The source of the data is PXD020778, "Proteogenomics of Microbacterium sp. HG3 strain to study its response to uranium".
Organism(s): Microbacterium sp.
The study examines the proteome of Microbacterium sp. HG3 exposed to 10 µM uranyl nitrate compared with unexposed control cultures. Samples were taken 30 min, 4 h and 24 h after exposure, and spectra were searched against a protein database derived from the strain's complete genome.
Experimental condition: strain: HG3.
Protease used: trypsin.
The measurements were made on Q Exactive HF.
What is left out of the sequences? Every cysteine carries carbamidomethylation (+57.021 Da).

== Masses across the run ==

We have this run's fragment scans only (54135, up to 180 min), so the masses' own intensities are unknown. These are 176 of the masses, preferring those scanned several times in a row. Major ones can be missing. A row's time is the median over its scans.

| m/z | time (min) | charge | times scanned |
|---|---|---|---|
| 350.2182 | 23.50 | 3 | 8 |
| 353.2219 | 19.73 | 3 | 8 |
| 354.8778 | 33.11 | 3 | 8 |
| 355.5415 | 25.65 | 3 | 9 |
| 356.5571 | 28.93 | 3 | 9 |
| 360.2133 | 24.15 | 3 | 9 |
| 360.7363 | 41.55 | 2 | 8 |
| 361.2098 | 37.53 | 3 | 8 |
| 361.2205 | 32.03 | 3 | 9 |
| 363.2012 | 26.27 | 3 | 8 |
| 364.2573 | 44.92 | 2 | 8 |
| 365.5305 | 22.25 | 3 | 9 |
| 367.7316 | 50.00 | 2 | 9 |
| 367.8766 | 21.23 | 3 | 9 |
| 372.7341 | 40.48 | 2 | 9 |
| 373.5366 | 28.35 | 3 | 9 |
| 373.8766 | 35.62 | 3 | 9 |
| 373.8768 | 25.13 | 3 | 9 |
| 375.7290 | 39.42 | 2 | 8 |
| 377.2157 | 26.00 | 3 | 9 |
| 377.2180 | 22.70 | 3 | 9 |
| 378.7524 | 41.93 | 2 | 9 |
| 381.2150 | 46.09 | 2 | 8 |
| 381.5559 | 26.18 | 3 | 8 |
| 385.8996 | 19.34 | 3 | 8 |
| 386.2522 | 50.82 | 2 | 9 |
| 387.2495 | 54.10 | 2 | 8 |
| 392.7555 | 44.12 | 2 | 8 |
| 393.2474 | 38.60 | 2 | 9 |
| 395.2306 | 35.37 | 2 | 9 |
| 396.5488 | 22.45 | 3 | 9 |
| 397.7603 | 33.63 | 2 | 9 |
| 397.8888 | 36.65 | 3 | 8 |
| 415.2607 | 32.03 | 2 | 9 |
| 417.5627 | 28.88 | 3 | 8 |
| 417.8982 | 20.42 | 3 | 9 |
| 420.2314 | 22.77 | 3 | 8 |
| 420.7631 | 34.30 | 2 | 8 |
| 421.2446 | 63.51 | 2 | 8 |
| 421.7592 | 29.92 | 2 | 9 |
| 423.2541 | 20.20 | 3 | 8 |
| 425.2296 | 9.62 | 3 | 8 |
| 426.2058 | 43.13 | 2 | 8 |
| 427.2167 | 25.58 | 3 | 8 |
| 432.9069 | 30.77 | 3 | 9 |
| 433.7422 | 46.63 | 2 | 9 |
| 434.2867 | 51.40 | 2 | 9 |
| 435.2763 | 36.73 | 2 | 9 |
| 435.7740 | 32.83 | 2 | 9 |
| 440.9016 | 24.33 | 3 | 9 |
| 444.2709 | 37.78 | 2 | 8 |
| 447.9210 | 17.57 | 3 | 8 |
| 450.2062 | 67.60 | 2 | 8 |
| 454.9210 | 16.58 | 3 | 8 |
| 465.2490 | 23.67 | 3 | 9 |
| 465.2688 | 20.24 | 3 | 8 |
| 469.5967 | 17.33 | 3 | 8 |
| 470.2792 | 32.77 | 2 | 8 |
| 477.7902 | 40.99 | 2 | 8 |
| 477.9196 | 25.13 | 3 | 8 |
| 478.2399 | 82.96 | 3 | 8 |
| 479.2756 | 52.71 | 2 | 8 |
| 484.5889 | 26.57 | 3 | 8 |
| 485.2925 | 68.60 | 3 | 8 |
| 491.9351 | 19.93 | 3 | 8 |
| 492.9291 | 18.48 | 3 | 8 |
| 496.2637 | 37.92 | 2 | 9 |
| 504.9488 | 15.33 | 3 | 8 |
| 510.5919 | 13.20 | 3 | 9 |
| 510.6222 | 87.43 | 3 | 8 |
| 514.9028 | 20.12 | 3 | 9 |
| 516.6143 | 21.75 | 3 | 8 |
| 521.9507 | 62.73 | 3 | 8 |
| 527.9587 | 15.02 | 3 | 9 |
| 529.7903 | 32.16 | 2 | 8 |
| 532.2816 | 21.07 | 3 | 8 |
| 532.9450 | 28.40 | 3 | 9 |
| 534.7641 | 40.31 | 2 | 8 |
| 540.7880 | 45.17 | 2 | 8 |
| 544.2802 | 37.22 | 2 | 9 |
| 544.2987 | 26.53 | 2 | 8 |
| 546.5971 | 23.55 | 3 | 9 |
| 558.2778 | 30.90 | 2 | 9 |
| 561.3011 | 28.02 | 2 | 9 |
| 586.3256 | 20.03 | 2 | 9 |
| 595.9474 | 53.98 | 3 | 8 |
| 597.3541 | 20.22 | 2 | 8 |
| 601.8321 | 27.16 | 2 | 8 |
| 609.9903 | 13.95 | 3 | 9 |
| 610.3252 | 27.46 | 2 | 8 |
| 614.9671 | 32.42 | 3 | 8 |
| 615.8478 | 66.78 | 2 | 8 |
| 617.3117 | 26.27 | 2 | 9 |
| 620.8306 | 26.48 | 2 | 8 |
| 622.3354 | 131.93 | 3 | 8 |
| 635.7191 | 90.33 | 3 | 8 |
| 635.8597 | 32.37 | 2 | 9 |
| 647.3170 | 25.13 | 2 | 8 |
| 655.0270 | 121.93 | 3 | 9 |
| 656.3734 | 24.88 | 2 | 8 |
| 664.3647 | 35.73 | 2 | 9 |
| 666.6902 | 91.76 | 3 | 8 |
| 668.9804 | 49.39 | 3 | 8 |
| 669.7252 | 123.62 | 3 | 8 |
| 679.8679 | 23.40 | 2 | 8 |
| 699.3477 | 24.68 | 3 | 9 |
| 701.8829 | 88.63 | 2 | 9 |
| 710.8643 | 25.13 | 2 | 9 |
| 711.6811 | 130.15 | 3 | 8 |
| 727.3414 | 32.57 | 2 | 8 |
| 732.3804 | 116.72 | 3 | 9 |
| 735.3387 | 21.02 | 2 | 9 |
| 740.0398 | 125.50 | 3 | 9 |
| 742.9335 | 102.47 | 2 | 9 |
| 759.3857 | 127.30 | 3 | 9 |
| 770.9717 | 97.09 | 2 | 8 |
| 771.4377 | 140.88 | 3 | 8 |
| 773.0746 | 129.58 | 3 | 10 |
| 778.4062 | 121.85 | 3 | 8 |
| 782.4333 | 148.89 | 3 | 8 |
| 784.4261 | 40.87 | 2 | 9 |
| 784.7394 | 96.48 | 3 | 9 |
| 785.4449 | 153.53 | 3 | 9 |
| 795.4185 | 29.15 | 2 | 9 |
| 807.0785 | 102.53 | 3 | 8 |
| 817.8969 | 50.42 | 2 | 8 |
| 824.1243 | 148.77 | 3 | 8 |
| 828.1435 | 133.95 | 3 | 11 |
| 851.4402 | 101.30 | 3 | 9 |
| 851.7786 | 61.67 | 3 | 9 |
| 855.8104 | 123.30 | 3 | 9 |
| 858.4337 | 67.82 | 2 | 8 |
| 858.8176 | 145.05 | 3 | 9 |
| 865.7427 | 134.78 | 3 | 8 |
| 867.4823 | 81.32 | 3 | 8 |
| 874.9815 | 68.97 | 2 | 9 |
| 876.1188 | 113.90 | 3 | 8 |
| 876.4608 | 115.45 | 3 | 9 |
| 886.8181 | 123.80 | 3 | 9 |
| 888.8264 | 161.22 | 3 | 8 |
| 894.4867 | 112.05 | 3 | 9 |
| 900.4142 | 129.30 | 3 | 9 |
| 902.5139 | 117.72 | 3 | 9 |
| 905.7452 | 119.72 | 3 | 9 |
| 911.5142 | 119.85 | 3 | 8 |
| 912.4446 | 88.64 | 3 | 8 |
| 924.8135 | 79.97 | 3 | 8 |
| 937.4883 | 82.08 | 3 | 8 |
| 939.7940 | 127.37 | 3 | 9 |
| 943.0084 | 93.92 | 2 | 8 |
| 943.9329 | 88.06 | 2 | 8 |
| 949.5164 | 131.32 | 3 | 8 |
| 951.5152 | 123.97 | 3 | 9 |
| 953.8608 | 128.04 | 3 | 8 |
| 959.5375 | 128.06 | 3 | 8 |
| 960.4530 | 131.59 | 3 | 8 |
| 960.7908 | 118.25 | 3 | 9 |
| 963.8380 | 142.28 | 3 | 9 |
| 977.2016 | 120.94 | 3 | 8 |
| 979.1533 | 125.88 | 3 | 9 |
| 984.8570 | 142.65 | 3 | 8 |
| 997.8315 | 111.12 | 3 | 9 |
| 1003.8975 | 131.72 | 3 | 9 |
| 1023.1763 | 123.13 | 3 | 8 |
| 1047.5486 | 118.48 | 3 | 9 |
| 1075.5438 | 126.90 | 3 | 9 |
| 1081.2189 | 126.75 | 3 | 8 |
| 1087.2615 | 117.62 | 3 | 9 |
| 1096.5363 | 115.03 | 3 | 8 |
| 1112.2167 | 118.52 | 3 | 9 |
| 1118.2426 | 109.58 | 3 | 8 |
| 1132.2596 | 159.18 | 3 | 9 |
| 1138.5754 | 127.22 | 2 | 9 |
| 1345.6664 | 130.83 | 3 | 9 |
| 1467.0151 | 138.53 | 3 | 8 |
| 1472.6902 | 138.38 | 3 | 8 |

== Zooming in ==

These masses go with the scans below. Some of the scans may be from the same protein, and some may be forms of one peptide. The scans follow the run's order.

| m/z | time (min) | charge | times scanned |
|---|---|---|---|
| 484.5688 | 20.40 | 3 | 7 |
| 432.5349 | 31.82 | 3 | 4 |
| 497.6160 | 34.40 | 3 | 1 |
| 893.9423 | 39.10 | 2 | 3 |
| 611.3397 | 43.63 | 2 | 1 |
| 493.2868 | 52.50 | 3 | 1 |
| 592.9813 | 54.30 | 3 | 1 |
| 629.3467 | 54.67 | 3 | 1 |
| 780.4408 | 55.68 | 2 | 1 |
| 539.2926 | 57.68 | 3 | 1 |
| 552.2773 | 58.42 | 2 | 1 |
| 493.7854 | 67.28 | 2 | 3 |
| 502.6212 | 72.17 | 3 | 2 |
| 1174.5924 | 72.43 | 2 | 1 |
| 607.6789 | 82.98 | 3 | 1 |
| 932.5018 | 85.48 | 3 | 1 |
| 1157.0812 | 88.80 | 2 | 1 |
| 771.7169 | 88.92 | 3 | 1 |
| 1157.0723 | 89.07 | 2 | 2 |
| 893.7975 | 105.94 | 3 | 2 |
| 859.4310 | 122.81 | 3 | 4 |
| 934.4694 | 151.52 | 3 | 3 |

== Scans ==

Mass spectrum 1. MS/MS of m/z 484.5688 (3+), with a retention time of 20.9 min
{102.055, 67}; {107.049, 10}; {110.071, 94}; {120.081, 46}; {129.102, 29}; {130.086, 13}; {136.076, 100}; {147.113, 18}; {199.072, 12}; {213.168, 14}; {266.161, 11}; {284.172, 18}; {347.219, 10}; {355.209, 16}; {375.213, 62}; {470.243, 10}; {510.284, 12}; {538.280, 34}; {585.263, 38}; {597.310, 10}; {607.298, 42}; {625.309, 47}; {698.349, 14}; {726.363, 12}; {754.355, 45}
Annotated peaks:
147.113,y1 +K
284.172,y2 +H
355.209,y3 +A
470.243,y4 +D
585.263,y5 +D
698.349,y6 +L
375.213,b3 +RAF
538.280,b4 +Y
625.309,b5 +S
754.355,b6 +E
129.102,y1-H2O
130.086,y1-NH3
266.161,y2-H2O
607.298,b5-H2O
347.219,a3
510.284,a4
726.363,a6
102.055,imm E
110.071,imm H
120.081,imm F
136.076,imm Y
Best match: RAFYSELDDAHK (0.99)
From: DUF349 domain-containing protein (PWF71_08000, A0AAJ6ARF9, Microbacterium maritypicum)

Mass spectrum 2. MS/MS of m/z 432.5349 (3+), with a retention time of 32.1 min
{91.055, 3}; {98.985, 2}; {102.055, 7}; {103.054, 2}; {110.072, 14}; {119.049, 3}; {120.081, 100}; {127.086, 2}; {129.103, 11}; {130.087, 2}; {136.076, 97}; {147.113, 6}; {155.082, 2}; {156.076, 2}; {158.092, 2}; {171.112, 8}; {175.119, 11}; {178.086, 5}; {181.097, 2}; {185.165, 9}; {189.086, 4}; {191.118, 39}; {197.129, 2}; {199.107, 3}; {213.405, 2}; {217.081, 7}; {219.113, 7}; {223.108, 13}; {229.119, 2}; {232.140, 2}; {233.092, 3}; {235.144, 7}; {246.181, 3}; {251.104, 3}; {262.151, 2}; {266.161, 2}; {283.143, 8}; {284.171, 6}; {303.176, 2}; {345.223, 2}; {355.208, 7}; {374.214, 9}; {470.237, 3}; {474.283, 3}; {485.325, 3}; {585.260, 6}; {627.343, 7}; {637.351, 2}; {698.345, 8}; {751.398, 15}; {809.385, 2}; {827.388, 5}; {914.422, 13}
Against scan 1, this peptide measures about 156.10 Da lighter. Shared peaks include that scan's y1, y2, y3, y4, y5 and y6. Shifted by that mass: that scan's b3 to 219.113 (b2 here).
Annotated peaks:
147.113,y1 +K
284.171,y2 +H
355.208,y3 +A
470.237,y4 +D
585.260,y5 +D
698.345,y6 +L
827.388,y7 +E
914.422,y8 +S
219.113,b2 +AF
129.103,y1-H2O
130.087,y1-NH3
266.161,y2-H2O
809.385,y7-H2O
191.118,a2
189.086,internal-SE-CO
217.081,internal-SE
223.108,internal-YS-CO
229.119,internal-LD
233.092,internal-YS-H2O
251.104,internal-YS
102.055,imm E
110.072,imm H
120.081,imm F
136.076,imm Y
Best match: AFYSELDDAHK (0.99)
From: DUF349 domain-containing protein (PWF71_08000, A0AAJ6ARF9, Microbacterium maritypicum)

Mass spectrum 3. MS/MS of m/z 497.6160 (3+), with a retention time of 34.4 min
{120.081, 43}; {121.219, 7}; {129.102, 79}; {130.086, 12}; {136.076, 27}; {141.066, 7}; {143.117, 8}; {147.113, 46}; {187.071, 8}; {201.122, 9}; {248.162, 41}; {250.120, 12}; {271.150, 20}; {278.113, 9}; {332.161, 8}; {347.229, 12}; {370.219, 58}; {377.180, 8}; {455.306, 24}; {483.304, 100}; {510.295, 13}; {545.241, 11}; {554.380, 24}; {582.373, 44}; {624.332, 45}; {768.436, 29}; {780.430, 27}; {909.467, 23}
Annotated peaks:
147.113,y1 +K
248.162,y2 +T
347.229,y3 +V
510.295,y4 +Y
624.332,y5 +N
780.430,y7 +GV
909.467,y8 +E
271.150,b2 +NR
370.219,b3 +V
483.304,b4 +I
582.373,b5 +V
768.436,b7 +EG
129.102,y1-H2O
130.086,y1-NH3
455.306,a4
554.380,a5
187.071,internal-EG
201.122,internal-VT
250.120,internal-NY-CO
278.113,internal-NY
377.180,internal-VNY
136.076,imm Y
Best match: NRVIVEGVNYVTK (0.99)
From: 50S ribosomal protein L24 (rplX, A0ACD4B493, Microbacterium maritypicum)

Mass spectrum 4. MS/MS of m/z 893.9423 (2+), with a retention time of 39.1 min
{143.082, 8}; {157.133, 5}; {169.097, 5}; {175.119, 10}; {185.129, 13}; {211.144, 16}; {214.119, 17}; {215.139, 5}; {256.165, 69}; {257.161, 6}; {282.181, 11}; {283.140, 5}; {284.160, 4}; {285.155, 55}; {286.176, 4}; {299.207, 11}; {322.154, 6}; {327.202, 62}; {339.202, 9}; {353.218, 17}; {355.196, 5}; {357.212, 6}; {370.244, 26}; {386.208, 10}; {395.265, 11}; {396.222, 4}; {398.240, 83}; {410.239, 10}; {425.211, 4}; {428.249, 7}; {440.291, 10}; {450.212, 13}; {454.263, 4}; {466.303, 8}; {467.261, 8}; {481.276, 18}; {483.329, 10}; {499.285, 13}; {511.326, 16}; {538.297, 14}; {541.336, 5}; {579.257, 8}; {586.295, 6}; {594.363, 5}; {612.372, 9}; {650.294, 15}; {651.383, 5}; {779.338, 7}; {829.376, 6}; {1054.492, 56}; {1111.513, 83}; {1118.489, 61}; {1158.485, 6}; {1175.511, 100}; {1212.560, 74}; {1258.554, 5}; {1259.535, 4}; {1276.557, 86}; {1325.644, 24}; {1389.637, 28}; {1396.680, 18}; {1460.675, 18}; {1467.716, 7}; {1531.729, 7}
Annotated peaks:
175.119,y1 +R
322.154,y2 +M(ox)
450.212,y3 +Q
579.257,y4 +E
650.294,y5 +A
779.338,y6 +E
1118.489,y9 +PQN
1175.511,y10 +G
1276.557,y11 +T
1389.637,y12 +L
1460.675,y13 +A
1531.729,y14 +A
143.082,b2 +AA
256.165,b3 +I
327.202,b4 +A
398.240,b5 +A
511.326,b6 +L
612.372,b7 +T
586.295,y5-CH4SO
829.376,y7-CH4SO
1054.492,y9-CH4SO
1111.513,y10-CH4SO
1158.485,y10-NH3
1212.560,y11-CH4SO
1258.554,y11-H2O
1259.535,y11-NH3
1325.644,y12-CH4SO
1396.680,y13-CH4SO
1467.716,y14-CH4SO
594.363,b7-H2O
651.383,b8-H2O
299.207,a4
370.244,a5
483.329,a6
157.133,internal-AI-CO
185.129,internal-AI
215.139,internal-LT
283.140,internal-GPQ
286.176,internal-ALT
357.212,internal-AALT
Best match: AAIAALTGPQNEAEQM(ox)R (0.99)

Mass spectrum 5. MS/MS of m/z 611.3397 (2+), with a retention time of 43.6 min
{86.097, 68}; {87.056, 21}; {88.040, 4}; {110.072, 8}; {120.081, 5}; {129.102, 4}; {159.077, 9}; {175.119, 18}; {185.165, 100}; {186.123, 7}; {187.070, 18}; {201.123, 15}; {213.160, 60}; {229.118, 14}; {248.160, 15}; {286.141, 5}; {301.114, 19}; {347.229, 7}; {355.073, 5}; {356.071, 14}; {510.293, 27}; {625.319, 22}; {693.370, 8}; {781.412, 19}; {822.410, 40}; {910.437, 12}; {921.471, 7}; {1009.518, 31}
Compared with scan 3, the neutral mass is about 269.16 Da lighter. Shared peaks include that scan's y2, y3 and y4.
Annotated peaks:
248.160,y2 +TK
347.229,y3 +V
510.293,y4 +Y
625.319,y5 +N(deam)
781.412,y7 +GV
1009.518,y9 +VE
213.160,b2 +VI
129.102,y1-H2O
185.165,a2
159.077,internal-EG-CO
187.070,internal-EG
201.123,internal-VT
229.118,internal-VE
286.141,internal-VEG
86.097,imm L/I
Best match: VIVEGVN(deam)YVTK (0.99)
From: 50S ribosomal protein L24 (rplX, A0ACD4B493, Microbacterium maritypicum)

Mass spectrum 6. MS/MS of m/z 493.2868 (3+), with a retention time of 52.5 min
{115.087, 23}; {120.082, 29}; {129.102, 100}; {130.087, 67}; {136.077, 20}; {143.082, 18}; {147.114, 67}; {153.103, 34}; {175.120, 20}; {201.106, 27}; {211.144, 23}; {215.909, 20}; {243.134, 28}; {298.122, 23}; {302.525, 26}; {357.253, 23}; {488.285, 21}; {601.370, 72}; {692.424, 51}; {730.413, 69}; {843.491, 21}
Annotated peaks: no ion series assigned
Best match: no confident match

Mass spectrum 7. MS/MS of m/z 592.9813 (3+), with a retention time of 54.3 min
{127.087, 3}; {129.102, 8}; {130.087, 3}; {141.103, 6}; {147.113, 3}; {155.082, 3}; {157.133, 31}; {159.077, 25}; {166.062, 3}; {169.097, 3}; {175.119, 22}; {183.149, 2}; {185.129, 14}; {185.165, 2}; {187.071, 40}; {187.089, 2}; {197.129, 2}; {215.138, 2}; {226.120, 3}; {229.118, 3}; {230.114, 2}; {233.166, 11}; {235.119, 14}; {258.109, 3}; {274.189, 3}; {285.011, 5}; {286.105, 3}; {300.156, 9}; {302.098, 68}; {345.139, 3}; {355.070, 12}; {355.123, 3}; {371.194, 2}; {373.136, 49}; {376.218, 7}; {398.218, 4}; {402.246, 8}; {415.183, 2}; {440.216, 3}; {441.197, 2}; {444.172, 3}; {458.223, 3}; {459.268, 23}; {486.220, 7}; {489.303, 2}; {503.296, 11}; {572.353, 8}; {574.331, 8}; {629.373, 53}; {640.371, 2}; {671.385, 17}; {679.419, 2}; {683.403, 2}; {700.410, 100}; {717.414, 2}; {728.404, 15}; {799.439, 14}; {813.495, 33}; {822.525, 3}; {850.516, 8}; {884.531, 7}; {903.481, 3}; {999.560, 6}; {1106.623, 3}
Annotated peaks:
147.113,y1 +K
376.218,y4 +TGA
489.303,y5 +L
717.414,y7 +DL
903.481,y9 +DA
398.218,b3 +LFH
129.102,y1-H2O
130.087,y1-NH3
233.166,a2
Best match: LFHPHELDADLLTGAK (0.90)
Likely interfering peptide: DADALAGLGQVR [z=2] - y1 175.119, b2 187.071, y2 274.189, b3 302.098, b4 373.136, y3 402.246, y4 459.268, b5 486.220, y5 572.353, y6 629.373, y7 700.410, y8 813.495, y9 884.531, y10 999.560

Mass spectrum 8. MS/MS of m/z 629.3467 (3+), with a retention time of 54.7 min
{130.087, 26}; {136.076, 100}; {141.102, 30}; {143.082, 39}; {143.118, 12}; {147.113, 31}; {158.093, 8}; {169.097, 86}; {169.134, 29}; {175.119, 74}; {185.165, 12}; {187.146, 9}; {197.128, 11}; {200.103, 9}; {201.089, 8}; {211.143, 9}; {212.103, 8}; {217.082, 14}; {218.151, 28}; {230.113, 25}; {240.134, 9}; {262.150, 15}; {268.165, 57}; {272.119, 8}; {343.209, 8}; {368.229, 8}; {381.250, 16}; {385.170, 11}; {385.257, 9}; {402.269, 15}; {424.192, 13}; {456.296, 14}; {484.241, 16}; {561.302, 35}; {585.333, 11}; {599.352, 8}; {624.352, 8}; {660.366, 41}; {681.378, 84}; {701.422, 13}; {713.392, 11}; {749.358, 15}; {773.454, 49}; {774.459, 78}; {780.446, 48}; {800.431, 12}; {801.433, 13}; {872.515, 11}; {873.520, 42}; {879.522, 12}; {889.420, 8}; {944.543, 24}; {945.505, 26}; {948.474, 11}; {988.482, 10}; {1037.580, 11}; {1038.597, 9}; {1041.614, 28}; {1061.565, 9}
Annotated peaks:
175.119,y1 +R
624.352,y5
681.378,y6 +G
780.446,y7 +V
879.522,y8 +V
1037.580,y10 +SA
143.082,b2 +AA
200.103,b3 +G
424.192,b5 +HS
749.358,b8 +PDL
158.093,y1-NH3
988.482,b11-H2O
Best match: AAGHSPDLVSAVVGQAHLR selected as M+1 (0.90)

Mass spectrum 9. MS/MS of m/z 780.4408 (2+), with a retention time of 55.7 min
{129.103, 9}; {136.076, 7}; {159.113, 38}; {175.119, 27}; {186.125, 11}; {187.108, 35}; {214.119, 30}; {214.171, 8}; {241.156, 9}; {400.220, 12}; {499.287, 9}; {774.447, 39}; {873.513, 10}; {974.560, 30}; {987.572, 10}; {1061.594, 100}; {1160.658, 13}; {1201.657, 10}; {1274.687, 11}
Annotated peaks:
175.119,y1 +R
774.447,y7
873.513,y8 +V
974.560,y9 +T
1061.594,y10 +S
1160.658,y11 +V
187.108,b2 +SV
400.220,b4 +VN
499.287,b5 +V
159.113,a2
186.125,internal-VN-CO
214.119,internal-VN
Best match: SVVNVSTVGTSQIIR (0.99)
From: Apolipoprotein N-acyltransferase (lnt, A0ACD4BBE1, Microbacterium maritypicum)

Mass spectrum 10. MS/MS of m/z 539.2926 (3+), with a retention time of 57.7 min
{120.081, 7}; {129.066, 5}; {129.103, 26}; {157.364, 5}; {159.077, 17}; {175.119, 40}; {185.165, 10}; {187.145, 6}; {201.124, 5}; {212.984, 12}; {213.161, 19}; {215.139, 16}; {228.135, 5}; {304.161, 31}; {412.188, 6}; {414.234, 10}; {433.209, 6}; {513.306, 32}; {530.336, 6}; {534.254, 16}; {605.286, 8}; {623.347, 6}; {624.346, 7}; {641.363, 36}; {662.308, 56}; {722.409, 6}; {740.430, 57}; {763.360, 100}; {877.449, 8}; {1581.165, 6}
Annotated peaks:
175.119,y1 +R
304.161,y2 +E
433.209,y3 +Q(deam)
534.254,y4 +T
605.286,y5 +A
662.308,y6 +G
763.360,y7 +T
414.234,b4
513.306,b5 +V
641.363,b6 +Q
740.430,b7 +V
623.347,b6-H2O
624.346,b6-NH3
722.409,b7-H2O
129.066,internal-GA
159.077,internal-TG
185.165,internal-LV-CO
187.145,internal-IT-CO
213.161,internal-LV
215.139,internal-IT
228.135,internal-VQ
Best match: KGDLVQVITGATQ(deam)ER (0.99)
From: 50S ribosomal protein L24 (rplX, A0ACD4B493, Microbacterium maritypicum)

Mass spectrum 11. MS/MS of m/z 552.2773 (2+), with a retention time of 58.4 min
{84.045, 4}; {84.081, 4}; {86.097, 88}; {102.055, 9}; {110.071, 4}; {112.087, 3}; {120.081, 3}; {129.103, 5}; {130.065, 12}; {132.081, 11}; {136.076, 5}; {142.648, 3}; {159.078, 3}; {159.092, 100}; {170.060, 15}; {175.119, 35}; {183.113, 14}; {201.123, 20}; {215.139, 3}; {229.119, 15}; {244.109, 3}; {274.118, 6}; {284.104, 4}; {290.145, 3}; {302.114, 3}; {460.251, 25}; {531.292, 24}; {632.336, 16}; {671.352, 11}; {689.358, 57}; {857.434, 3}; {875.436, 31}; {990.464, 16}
Annotated peaks:
175.119,y1 +R
290.145,y2 +D
460.251,y4 +GL
531.292,y5 +A
632.336,y6 +T
689.358,y7 +G
875.436,y8 +W
990.464,y9 +D
229.119,b2 +LD
671.352,y7-H2O
857.434,y8-H2O
201.123,a2
159.078,internal-GT
244.109,internal-WG
274.118,internal-DW-CO
302.114,internal-DW
86.097,imm L/I
112.087,imm R-NH3
159.092,imm W
Best match: LDWGTAGLDR (0.99)

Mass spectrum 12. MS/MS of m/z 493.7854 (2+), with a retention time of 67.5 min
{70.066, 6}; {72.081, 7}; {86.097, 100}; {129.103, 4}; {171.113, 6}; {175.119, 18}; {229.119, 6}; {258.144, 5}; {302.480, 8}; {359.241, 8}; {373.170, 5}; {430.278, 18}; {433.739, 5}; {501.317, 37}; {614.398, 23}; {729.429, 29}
Annotated peaks:
175.119,y1 +R
359.241,y3 +AL
430.278,y4 +A
501.317,y5 +A
614.398,y6 +L
729.429,y7 +D
258.144,b3 +SGL
373.170,b4 +D
171.113,internal-GL
229.119,internal-LD
86.097,imm L/I
Best match: SGLDLAAALR (0.99)

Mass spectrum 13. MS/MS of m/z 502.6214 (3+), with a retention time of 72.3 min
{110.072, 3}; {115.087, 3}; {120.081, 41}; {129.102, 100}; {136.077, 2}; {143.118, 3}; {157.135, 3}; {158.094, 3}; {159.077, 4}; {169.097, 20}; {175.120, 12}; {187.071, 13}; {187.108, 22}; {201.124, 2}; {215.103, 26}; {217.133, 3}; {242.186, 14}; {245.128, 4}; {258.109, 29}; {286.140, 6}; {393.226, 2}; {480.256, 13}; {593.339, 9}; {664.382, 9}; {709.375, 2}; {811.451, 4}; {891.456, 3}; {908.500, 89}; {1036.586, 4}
Annotated peaks:
175.120,y1 +R
393.226,y3 +FA
480.256,y4 +S
593.339,y5 +L
664.382,y6 +A
811.451,y7 +F
908.500,y8 +P
1036.586,y9 +K
215.103,b2 +VD
286.140,b3 +A
158.094,y1-NH3
891.456,y8-NH3
187.108,a2
159.077,internal-DA-CO
187.071,internal-DA
201.124,internal-LS
217.133,internal-PF-CO
242.186,internal-LK
245.128,internal-PF
258.109,internal-DAA
120.081,imm F
Best match: VDAALKPFALSFAR (0.99)

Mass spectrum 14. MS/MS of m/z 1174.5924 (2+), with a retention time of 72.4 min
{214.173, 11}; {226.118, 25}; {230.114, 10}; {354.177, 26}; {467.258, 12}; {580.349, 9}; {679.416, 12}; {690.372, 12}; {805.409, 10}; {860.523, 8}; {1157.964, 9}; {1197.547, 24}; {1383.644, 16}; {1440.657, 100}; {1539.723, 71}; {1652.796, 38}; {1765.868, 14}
Annotated peaks:
690.372,y6
805.409,y7 +D
1197.547,y10 +NYD
1383.644,y12 +SV
1440.657,y13 +G
1539.723,y14 +V
1652.796,y15 +L
1765.868,y16 +L
230.114,b2 +TQ
226.118,internal-QP
354.177,internal-QPQ
467.258,internal-PQGAL
Best match: TQPQGALLVGSVNYDDAETTIR (0.90)
From: Uncharacterized protein (NMQ05_15635, A0ACD4B4L3, Microbacterium maritypicum)

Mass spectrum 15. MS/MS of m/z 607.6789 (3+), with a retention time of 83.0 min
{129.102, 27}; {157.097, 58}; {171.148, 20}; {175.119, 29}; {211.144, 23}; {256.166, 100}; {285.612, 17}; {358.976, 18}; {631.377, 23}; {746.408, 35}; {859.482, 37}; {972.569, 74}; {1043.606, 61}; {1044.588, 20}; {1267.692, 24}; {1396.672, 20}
Annotated peaks:
175.119,y1 +R
631.377,y5
746.408,y6 +D
859.482,y7 +I
972.569,y8 +I
1043.606,y9 +A
1267.692,y11 +SH
157.097,b2 +VG
256.166,b3 +V
129.102,a2
Best match: VGVVAQSHAIIDTLLER (0.99)

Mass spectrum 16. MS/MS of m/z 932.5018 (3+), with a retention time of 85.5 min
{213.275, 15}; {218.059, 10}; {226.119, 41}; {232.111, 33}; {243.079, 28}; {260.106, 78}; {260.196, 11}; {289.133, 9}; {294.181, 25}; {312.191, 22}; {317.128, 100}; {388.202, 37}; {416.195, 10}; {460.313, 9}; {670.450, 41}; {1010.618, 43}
Annotated peaks:
260.196,y2 +IK
460.313,y4 +TV
670.450,y6 +PI
1010.618,y10
260.106,b2 +VC
317.128,b3 +G
416.195,b4 +V
232.111,a2
289.133,a3
388.202,a4
218.059,internal-CG
294.181,internal-TPL-H2O
312.191,internal-TPL
Best match: VCGVSDLEQDTPLRVDPSGVPITVIK selected as M+1 (0.90)

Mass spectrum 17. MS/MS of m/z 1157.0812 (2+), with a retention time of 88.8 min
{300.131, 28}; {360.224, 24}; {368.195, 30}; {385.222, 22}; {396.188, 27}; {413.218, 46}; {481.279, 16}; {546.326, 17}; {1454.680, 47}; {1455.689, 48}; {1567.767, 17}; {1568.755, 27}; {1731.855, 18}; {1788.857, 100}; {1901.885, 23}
Annotated peaks:
360.224,y3 +NVK
546.326,y5 +SV
1454.680,y14
1567.767,y15 +I
300.131,b4
413.218,b5 +L
396.188,b5-NH3
385.222,a5
1455.689,y14 13C
Best match: GGQGLIGYIDSSQAADFSSVNVK (0.90)

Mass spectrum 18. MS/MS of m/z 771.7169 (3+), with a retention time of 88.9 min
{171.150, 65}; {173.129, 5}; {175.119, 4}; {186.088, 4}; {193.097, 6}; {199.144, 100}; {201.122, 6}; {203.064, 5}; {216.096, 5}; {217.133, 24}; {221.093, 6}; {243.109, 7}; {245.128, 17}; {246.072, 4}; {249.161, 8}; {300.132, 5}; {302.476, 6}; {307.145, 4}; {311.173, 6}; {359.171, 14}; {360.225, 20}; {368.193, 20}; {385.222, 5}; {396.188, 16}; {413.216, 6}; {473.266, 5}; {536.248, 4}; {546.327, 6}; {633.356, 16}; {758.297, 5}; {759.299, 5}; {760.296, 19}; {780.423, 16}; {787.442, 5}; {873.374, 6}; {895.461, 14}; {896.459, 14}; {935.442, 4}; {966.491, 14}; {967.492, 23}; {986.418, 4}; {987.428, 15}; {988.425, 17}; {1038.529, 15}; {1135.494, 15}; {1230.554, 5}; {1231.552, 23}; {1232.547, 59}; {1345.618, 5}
Same neutral mass as scan 17, in a different charge state and at about the same time. Recurring here: scan 17's b4, b5, y3 and y5.
Annotated peaks:
360.225,y3 +NVK
546.327,y5 +SV
633.356,y6 +S
780.423,y7 +F
895.461,y8 +D
966.491,y9 +A
243.109,b3 +GGQ
300.132,b4 +G
413.216,b5 +L
396.188,b5-NH3
385.222,a5
896.459,y8 13C
Best match: GGQGLIGYIDSSQAADFSSVNVK (0.90)

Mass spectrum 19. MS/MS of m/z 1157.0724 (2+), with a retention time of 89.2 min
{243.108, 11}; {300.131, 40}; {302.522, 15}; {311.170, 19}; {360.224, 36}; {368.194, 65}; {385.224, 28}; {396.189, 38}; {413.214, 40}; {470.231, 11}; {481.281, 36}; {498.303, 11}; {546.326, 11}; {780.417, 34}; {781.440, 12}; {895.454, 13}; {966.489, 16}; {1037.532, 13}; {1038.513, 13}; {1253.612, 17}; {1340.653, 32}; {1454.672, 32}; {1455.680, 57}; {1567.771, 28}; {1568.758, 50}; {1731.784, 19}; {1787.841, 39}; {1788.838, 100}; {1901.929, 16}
Same neutral mass as scan 18, in a different charge state and at about the same time. The peaks in common include that scan's b3, b4, b5, y3, y5, y7, y8 and y9.
Annotated peaks:
360.224,y3 +NVK
546.326,y5 +SV
780.417,y7 +FS
895.454,y8 +D
966.489,y9 +A
1037.532,y10 +A
1454.672,y14
1567.771,y15 +I
1787.841,y17 +GY
243.108,b3 +GGQ
300.131,b4 +G
413.214,b5 +L
396.189,b5-NH3
Best match: GGQGLIGYIDSSQAADFSSVNVK (0.99)

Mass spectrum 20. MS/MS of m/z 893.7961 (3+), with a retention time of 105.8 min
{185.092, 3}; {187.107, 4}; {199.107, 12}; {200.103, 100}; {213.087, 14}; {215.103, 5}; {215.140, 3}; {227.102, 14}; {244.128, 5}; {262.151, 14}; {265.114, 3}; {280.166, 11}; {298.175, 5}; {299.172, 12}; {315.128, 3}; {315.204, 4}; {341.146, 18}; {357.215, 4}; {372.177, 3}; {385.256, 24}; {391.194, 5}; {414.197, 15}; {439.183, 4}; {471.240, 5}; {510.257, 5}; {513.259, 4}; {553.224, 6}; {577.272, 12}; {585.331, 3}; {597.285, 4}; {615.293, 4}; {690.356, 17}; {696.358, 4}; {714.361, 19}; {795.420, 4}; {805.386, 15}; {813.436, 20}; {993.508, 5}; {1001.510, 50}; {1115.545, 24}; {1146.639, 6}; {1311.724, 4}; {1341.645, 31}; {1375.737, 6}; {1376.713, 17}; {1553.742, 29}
Annotated peaks:
385.256,y3 +PLR
1375.737,y12
795.420,y14^2 +DV
200.103,b2 +AQ
299.172,b3 +V
414.197,b4 +D
513.259,b5 +V
1311.724,y12-CH4SO
993.508,y18-H2O^2
280.166,internal-TVP-H2O
298.175,internal-TVP
357.215,internal-LKD
Best match: AQVDVYTLAEDVTEGLKDM(ox)TVPLR (0.55); AQVDVYTLAENVTEGLKDM(ox)TVPLR selected as M+1 (0.35)

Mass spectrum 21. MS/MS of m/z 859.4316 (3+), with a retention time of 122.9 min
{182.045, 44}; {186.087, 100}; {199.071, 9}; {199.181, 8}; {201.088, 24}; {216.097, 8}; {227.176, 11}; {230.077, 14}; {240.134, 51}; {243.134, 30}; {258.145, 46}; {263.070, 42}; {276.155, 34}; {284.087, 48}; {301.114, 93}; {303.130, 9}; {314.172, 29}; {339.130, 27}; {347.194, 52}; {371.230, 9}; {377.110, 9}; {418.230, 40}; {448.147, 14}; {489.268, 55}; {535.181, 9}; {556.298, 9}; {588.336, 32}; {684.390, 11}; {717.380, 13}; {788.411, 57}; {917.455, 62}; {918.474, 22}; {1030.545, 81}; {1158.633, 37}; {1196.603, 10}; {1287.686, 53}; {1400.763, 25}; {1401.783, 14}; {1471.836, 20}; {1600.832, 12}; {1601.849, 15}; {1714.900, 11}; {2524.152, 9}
Annotated peaks:
276.155,y2 +EK
347.194,y3 +A
418.230,y4 +A
489.268,y5 +A
588.336,y6 +V
717.380,y7 +E
788.411,y8 +A
917.455,y9 +E
1030.545,y10 +L
1158.633,y11 +K
1287.686,y12 +E
1400.763,y13 +I
1600.832,y15 +EA
186.087,b2 +AN
301.114,b3 +D
448.147,b4 +M(ox)
535.181,b5 +S
258.145,y2-H2O
284.087,b3-NH3
199.181,internal-LL-CO
201.088,internal-EA
216.097,internal-SQ
227.176,internal-LL
230.077,internal-ND
243.134,internal-LE
263.070,internal-DM(ox)
303.130,internal-SSQ
314.172,internal-LEA
371.230,internal-IEK
377.110,internal-NDM(ox)
Best match: ANDM(ox)SSQLLEAIEKLEAEVAAAEK (0.99)
From: DUF349 domain-containing protein (PWF71_08000, A0AAJ6ARF9, Microbacterium maritypicum)

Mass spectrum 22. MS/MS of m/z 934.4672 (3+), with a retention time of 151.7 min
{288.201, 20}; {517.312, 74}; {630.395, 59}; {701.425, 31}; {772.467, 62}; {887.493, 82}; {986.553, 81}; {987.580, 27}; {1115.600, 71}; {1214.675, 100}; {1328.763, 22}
Annotated peaks:
288.201,y2 +LR
517.312,y4 +TQ
630.395,y5 +L
701.425,y6 +A
772.467,y7 +A
887.493,y8 +D
986.553,y9 +V
1115.600,y10 +E
1214.675,y11 +V
Best match: YQEGEEPAEDAAALIVEVDAALTQLR (0.90)

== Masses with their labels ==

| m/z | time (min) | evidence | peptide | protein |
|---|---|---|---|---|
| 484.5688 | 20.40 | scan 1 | RAFYSELDDAHK | DUF349 domain-containing protein (A0AAJ6ARF9) |
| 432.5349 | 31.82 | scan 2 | AFYSELDDAHK | DUF349 domain-containing protein (A0AAJ6ARF9) |
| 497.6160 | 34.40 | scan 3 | NRVIVEGVNYVTK | rplX |
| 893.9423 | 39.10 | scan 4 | AAIAALTGPQNEAEQM(ox)R | - |
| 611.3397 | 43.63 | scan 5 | VIVEGVN(deam)YVTK | rplX |
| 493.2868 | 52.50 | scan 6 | not assigned | - |
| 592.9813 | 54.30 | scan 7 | LFHPHELDADLLTGAK | - |
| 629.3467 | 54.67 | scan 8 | AAGHSPDLVSAVVGQAHLR selected as M+1 | - |
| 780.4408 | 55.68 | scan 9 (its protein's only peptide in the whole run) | SVVNVSTVGTSQIIR | lnt (rests on one peptide) |
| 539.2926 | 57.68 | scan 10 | KGDLVQVITGATQ(deam)ER | rplX |
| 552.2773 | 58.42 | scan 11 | LDWGTAGLDR | - |
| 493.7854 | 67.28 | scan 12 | SGLDLAAALR | - |
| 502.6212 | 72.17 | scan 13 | VDAALKPFALSFAR | - |
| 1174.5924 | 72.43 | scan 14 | TQPQGALLVGSVNYDDAETTIR | Uncharacterized protein (A0ACD4B4L3) |
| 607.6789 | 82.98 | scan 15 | VGVVAQSHAIIDTLLER | - |
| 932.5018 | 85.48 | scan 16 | VCGVSDLEQDTPLRVDPSGVPITVIK selected as M+1 | - |
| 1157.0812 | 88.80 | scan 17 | GGQGLIGYIDSSQAADFSSVNVK | - |
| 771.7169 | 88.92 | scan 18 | GGQGLIGYIDSSQAADFSSVNVK | - |
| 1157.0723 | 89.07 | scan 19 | GGQGLIGYIDSSQAADFSSVNVK | - |
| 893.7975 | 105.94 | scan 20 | AQVDVYTLAEDVTEGLKDM(ox)TVPLR (uncertain) | - |
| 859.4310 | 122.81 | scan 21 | ANDM(ox)SSQLLEAIEKLEAEVAAAEK | DUF349 domain-containing protein (A0AAJ6ARF9) |
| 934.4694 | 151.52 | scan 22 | YQEGEEPAEDAAALIVEVDAALTQLR | - |

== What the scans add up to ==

- Scans 1, 2 and 21: 3 peptides of DUF349 domain-containing protein (PWF71_08000, A0AAJ6ARF9, Microbacterium maritypicum). These scans cover residues 236-247 and 403-426 of its 452 residues.
- Scans 3, 5 and 10: 3 peptides of 50S ribosomal protein L24 (rplX, A0ACD4B493, Microbacterium maritypicum). These scans cover residues 6-20 and 38-50 of its 119 residues.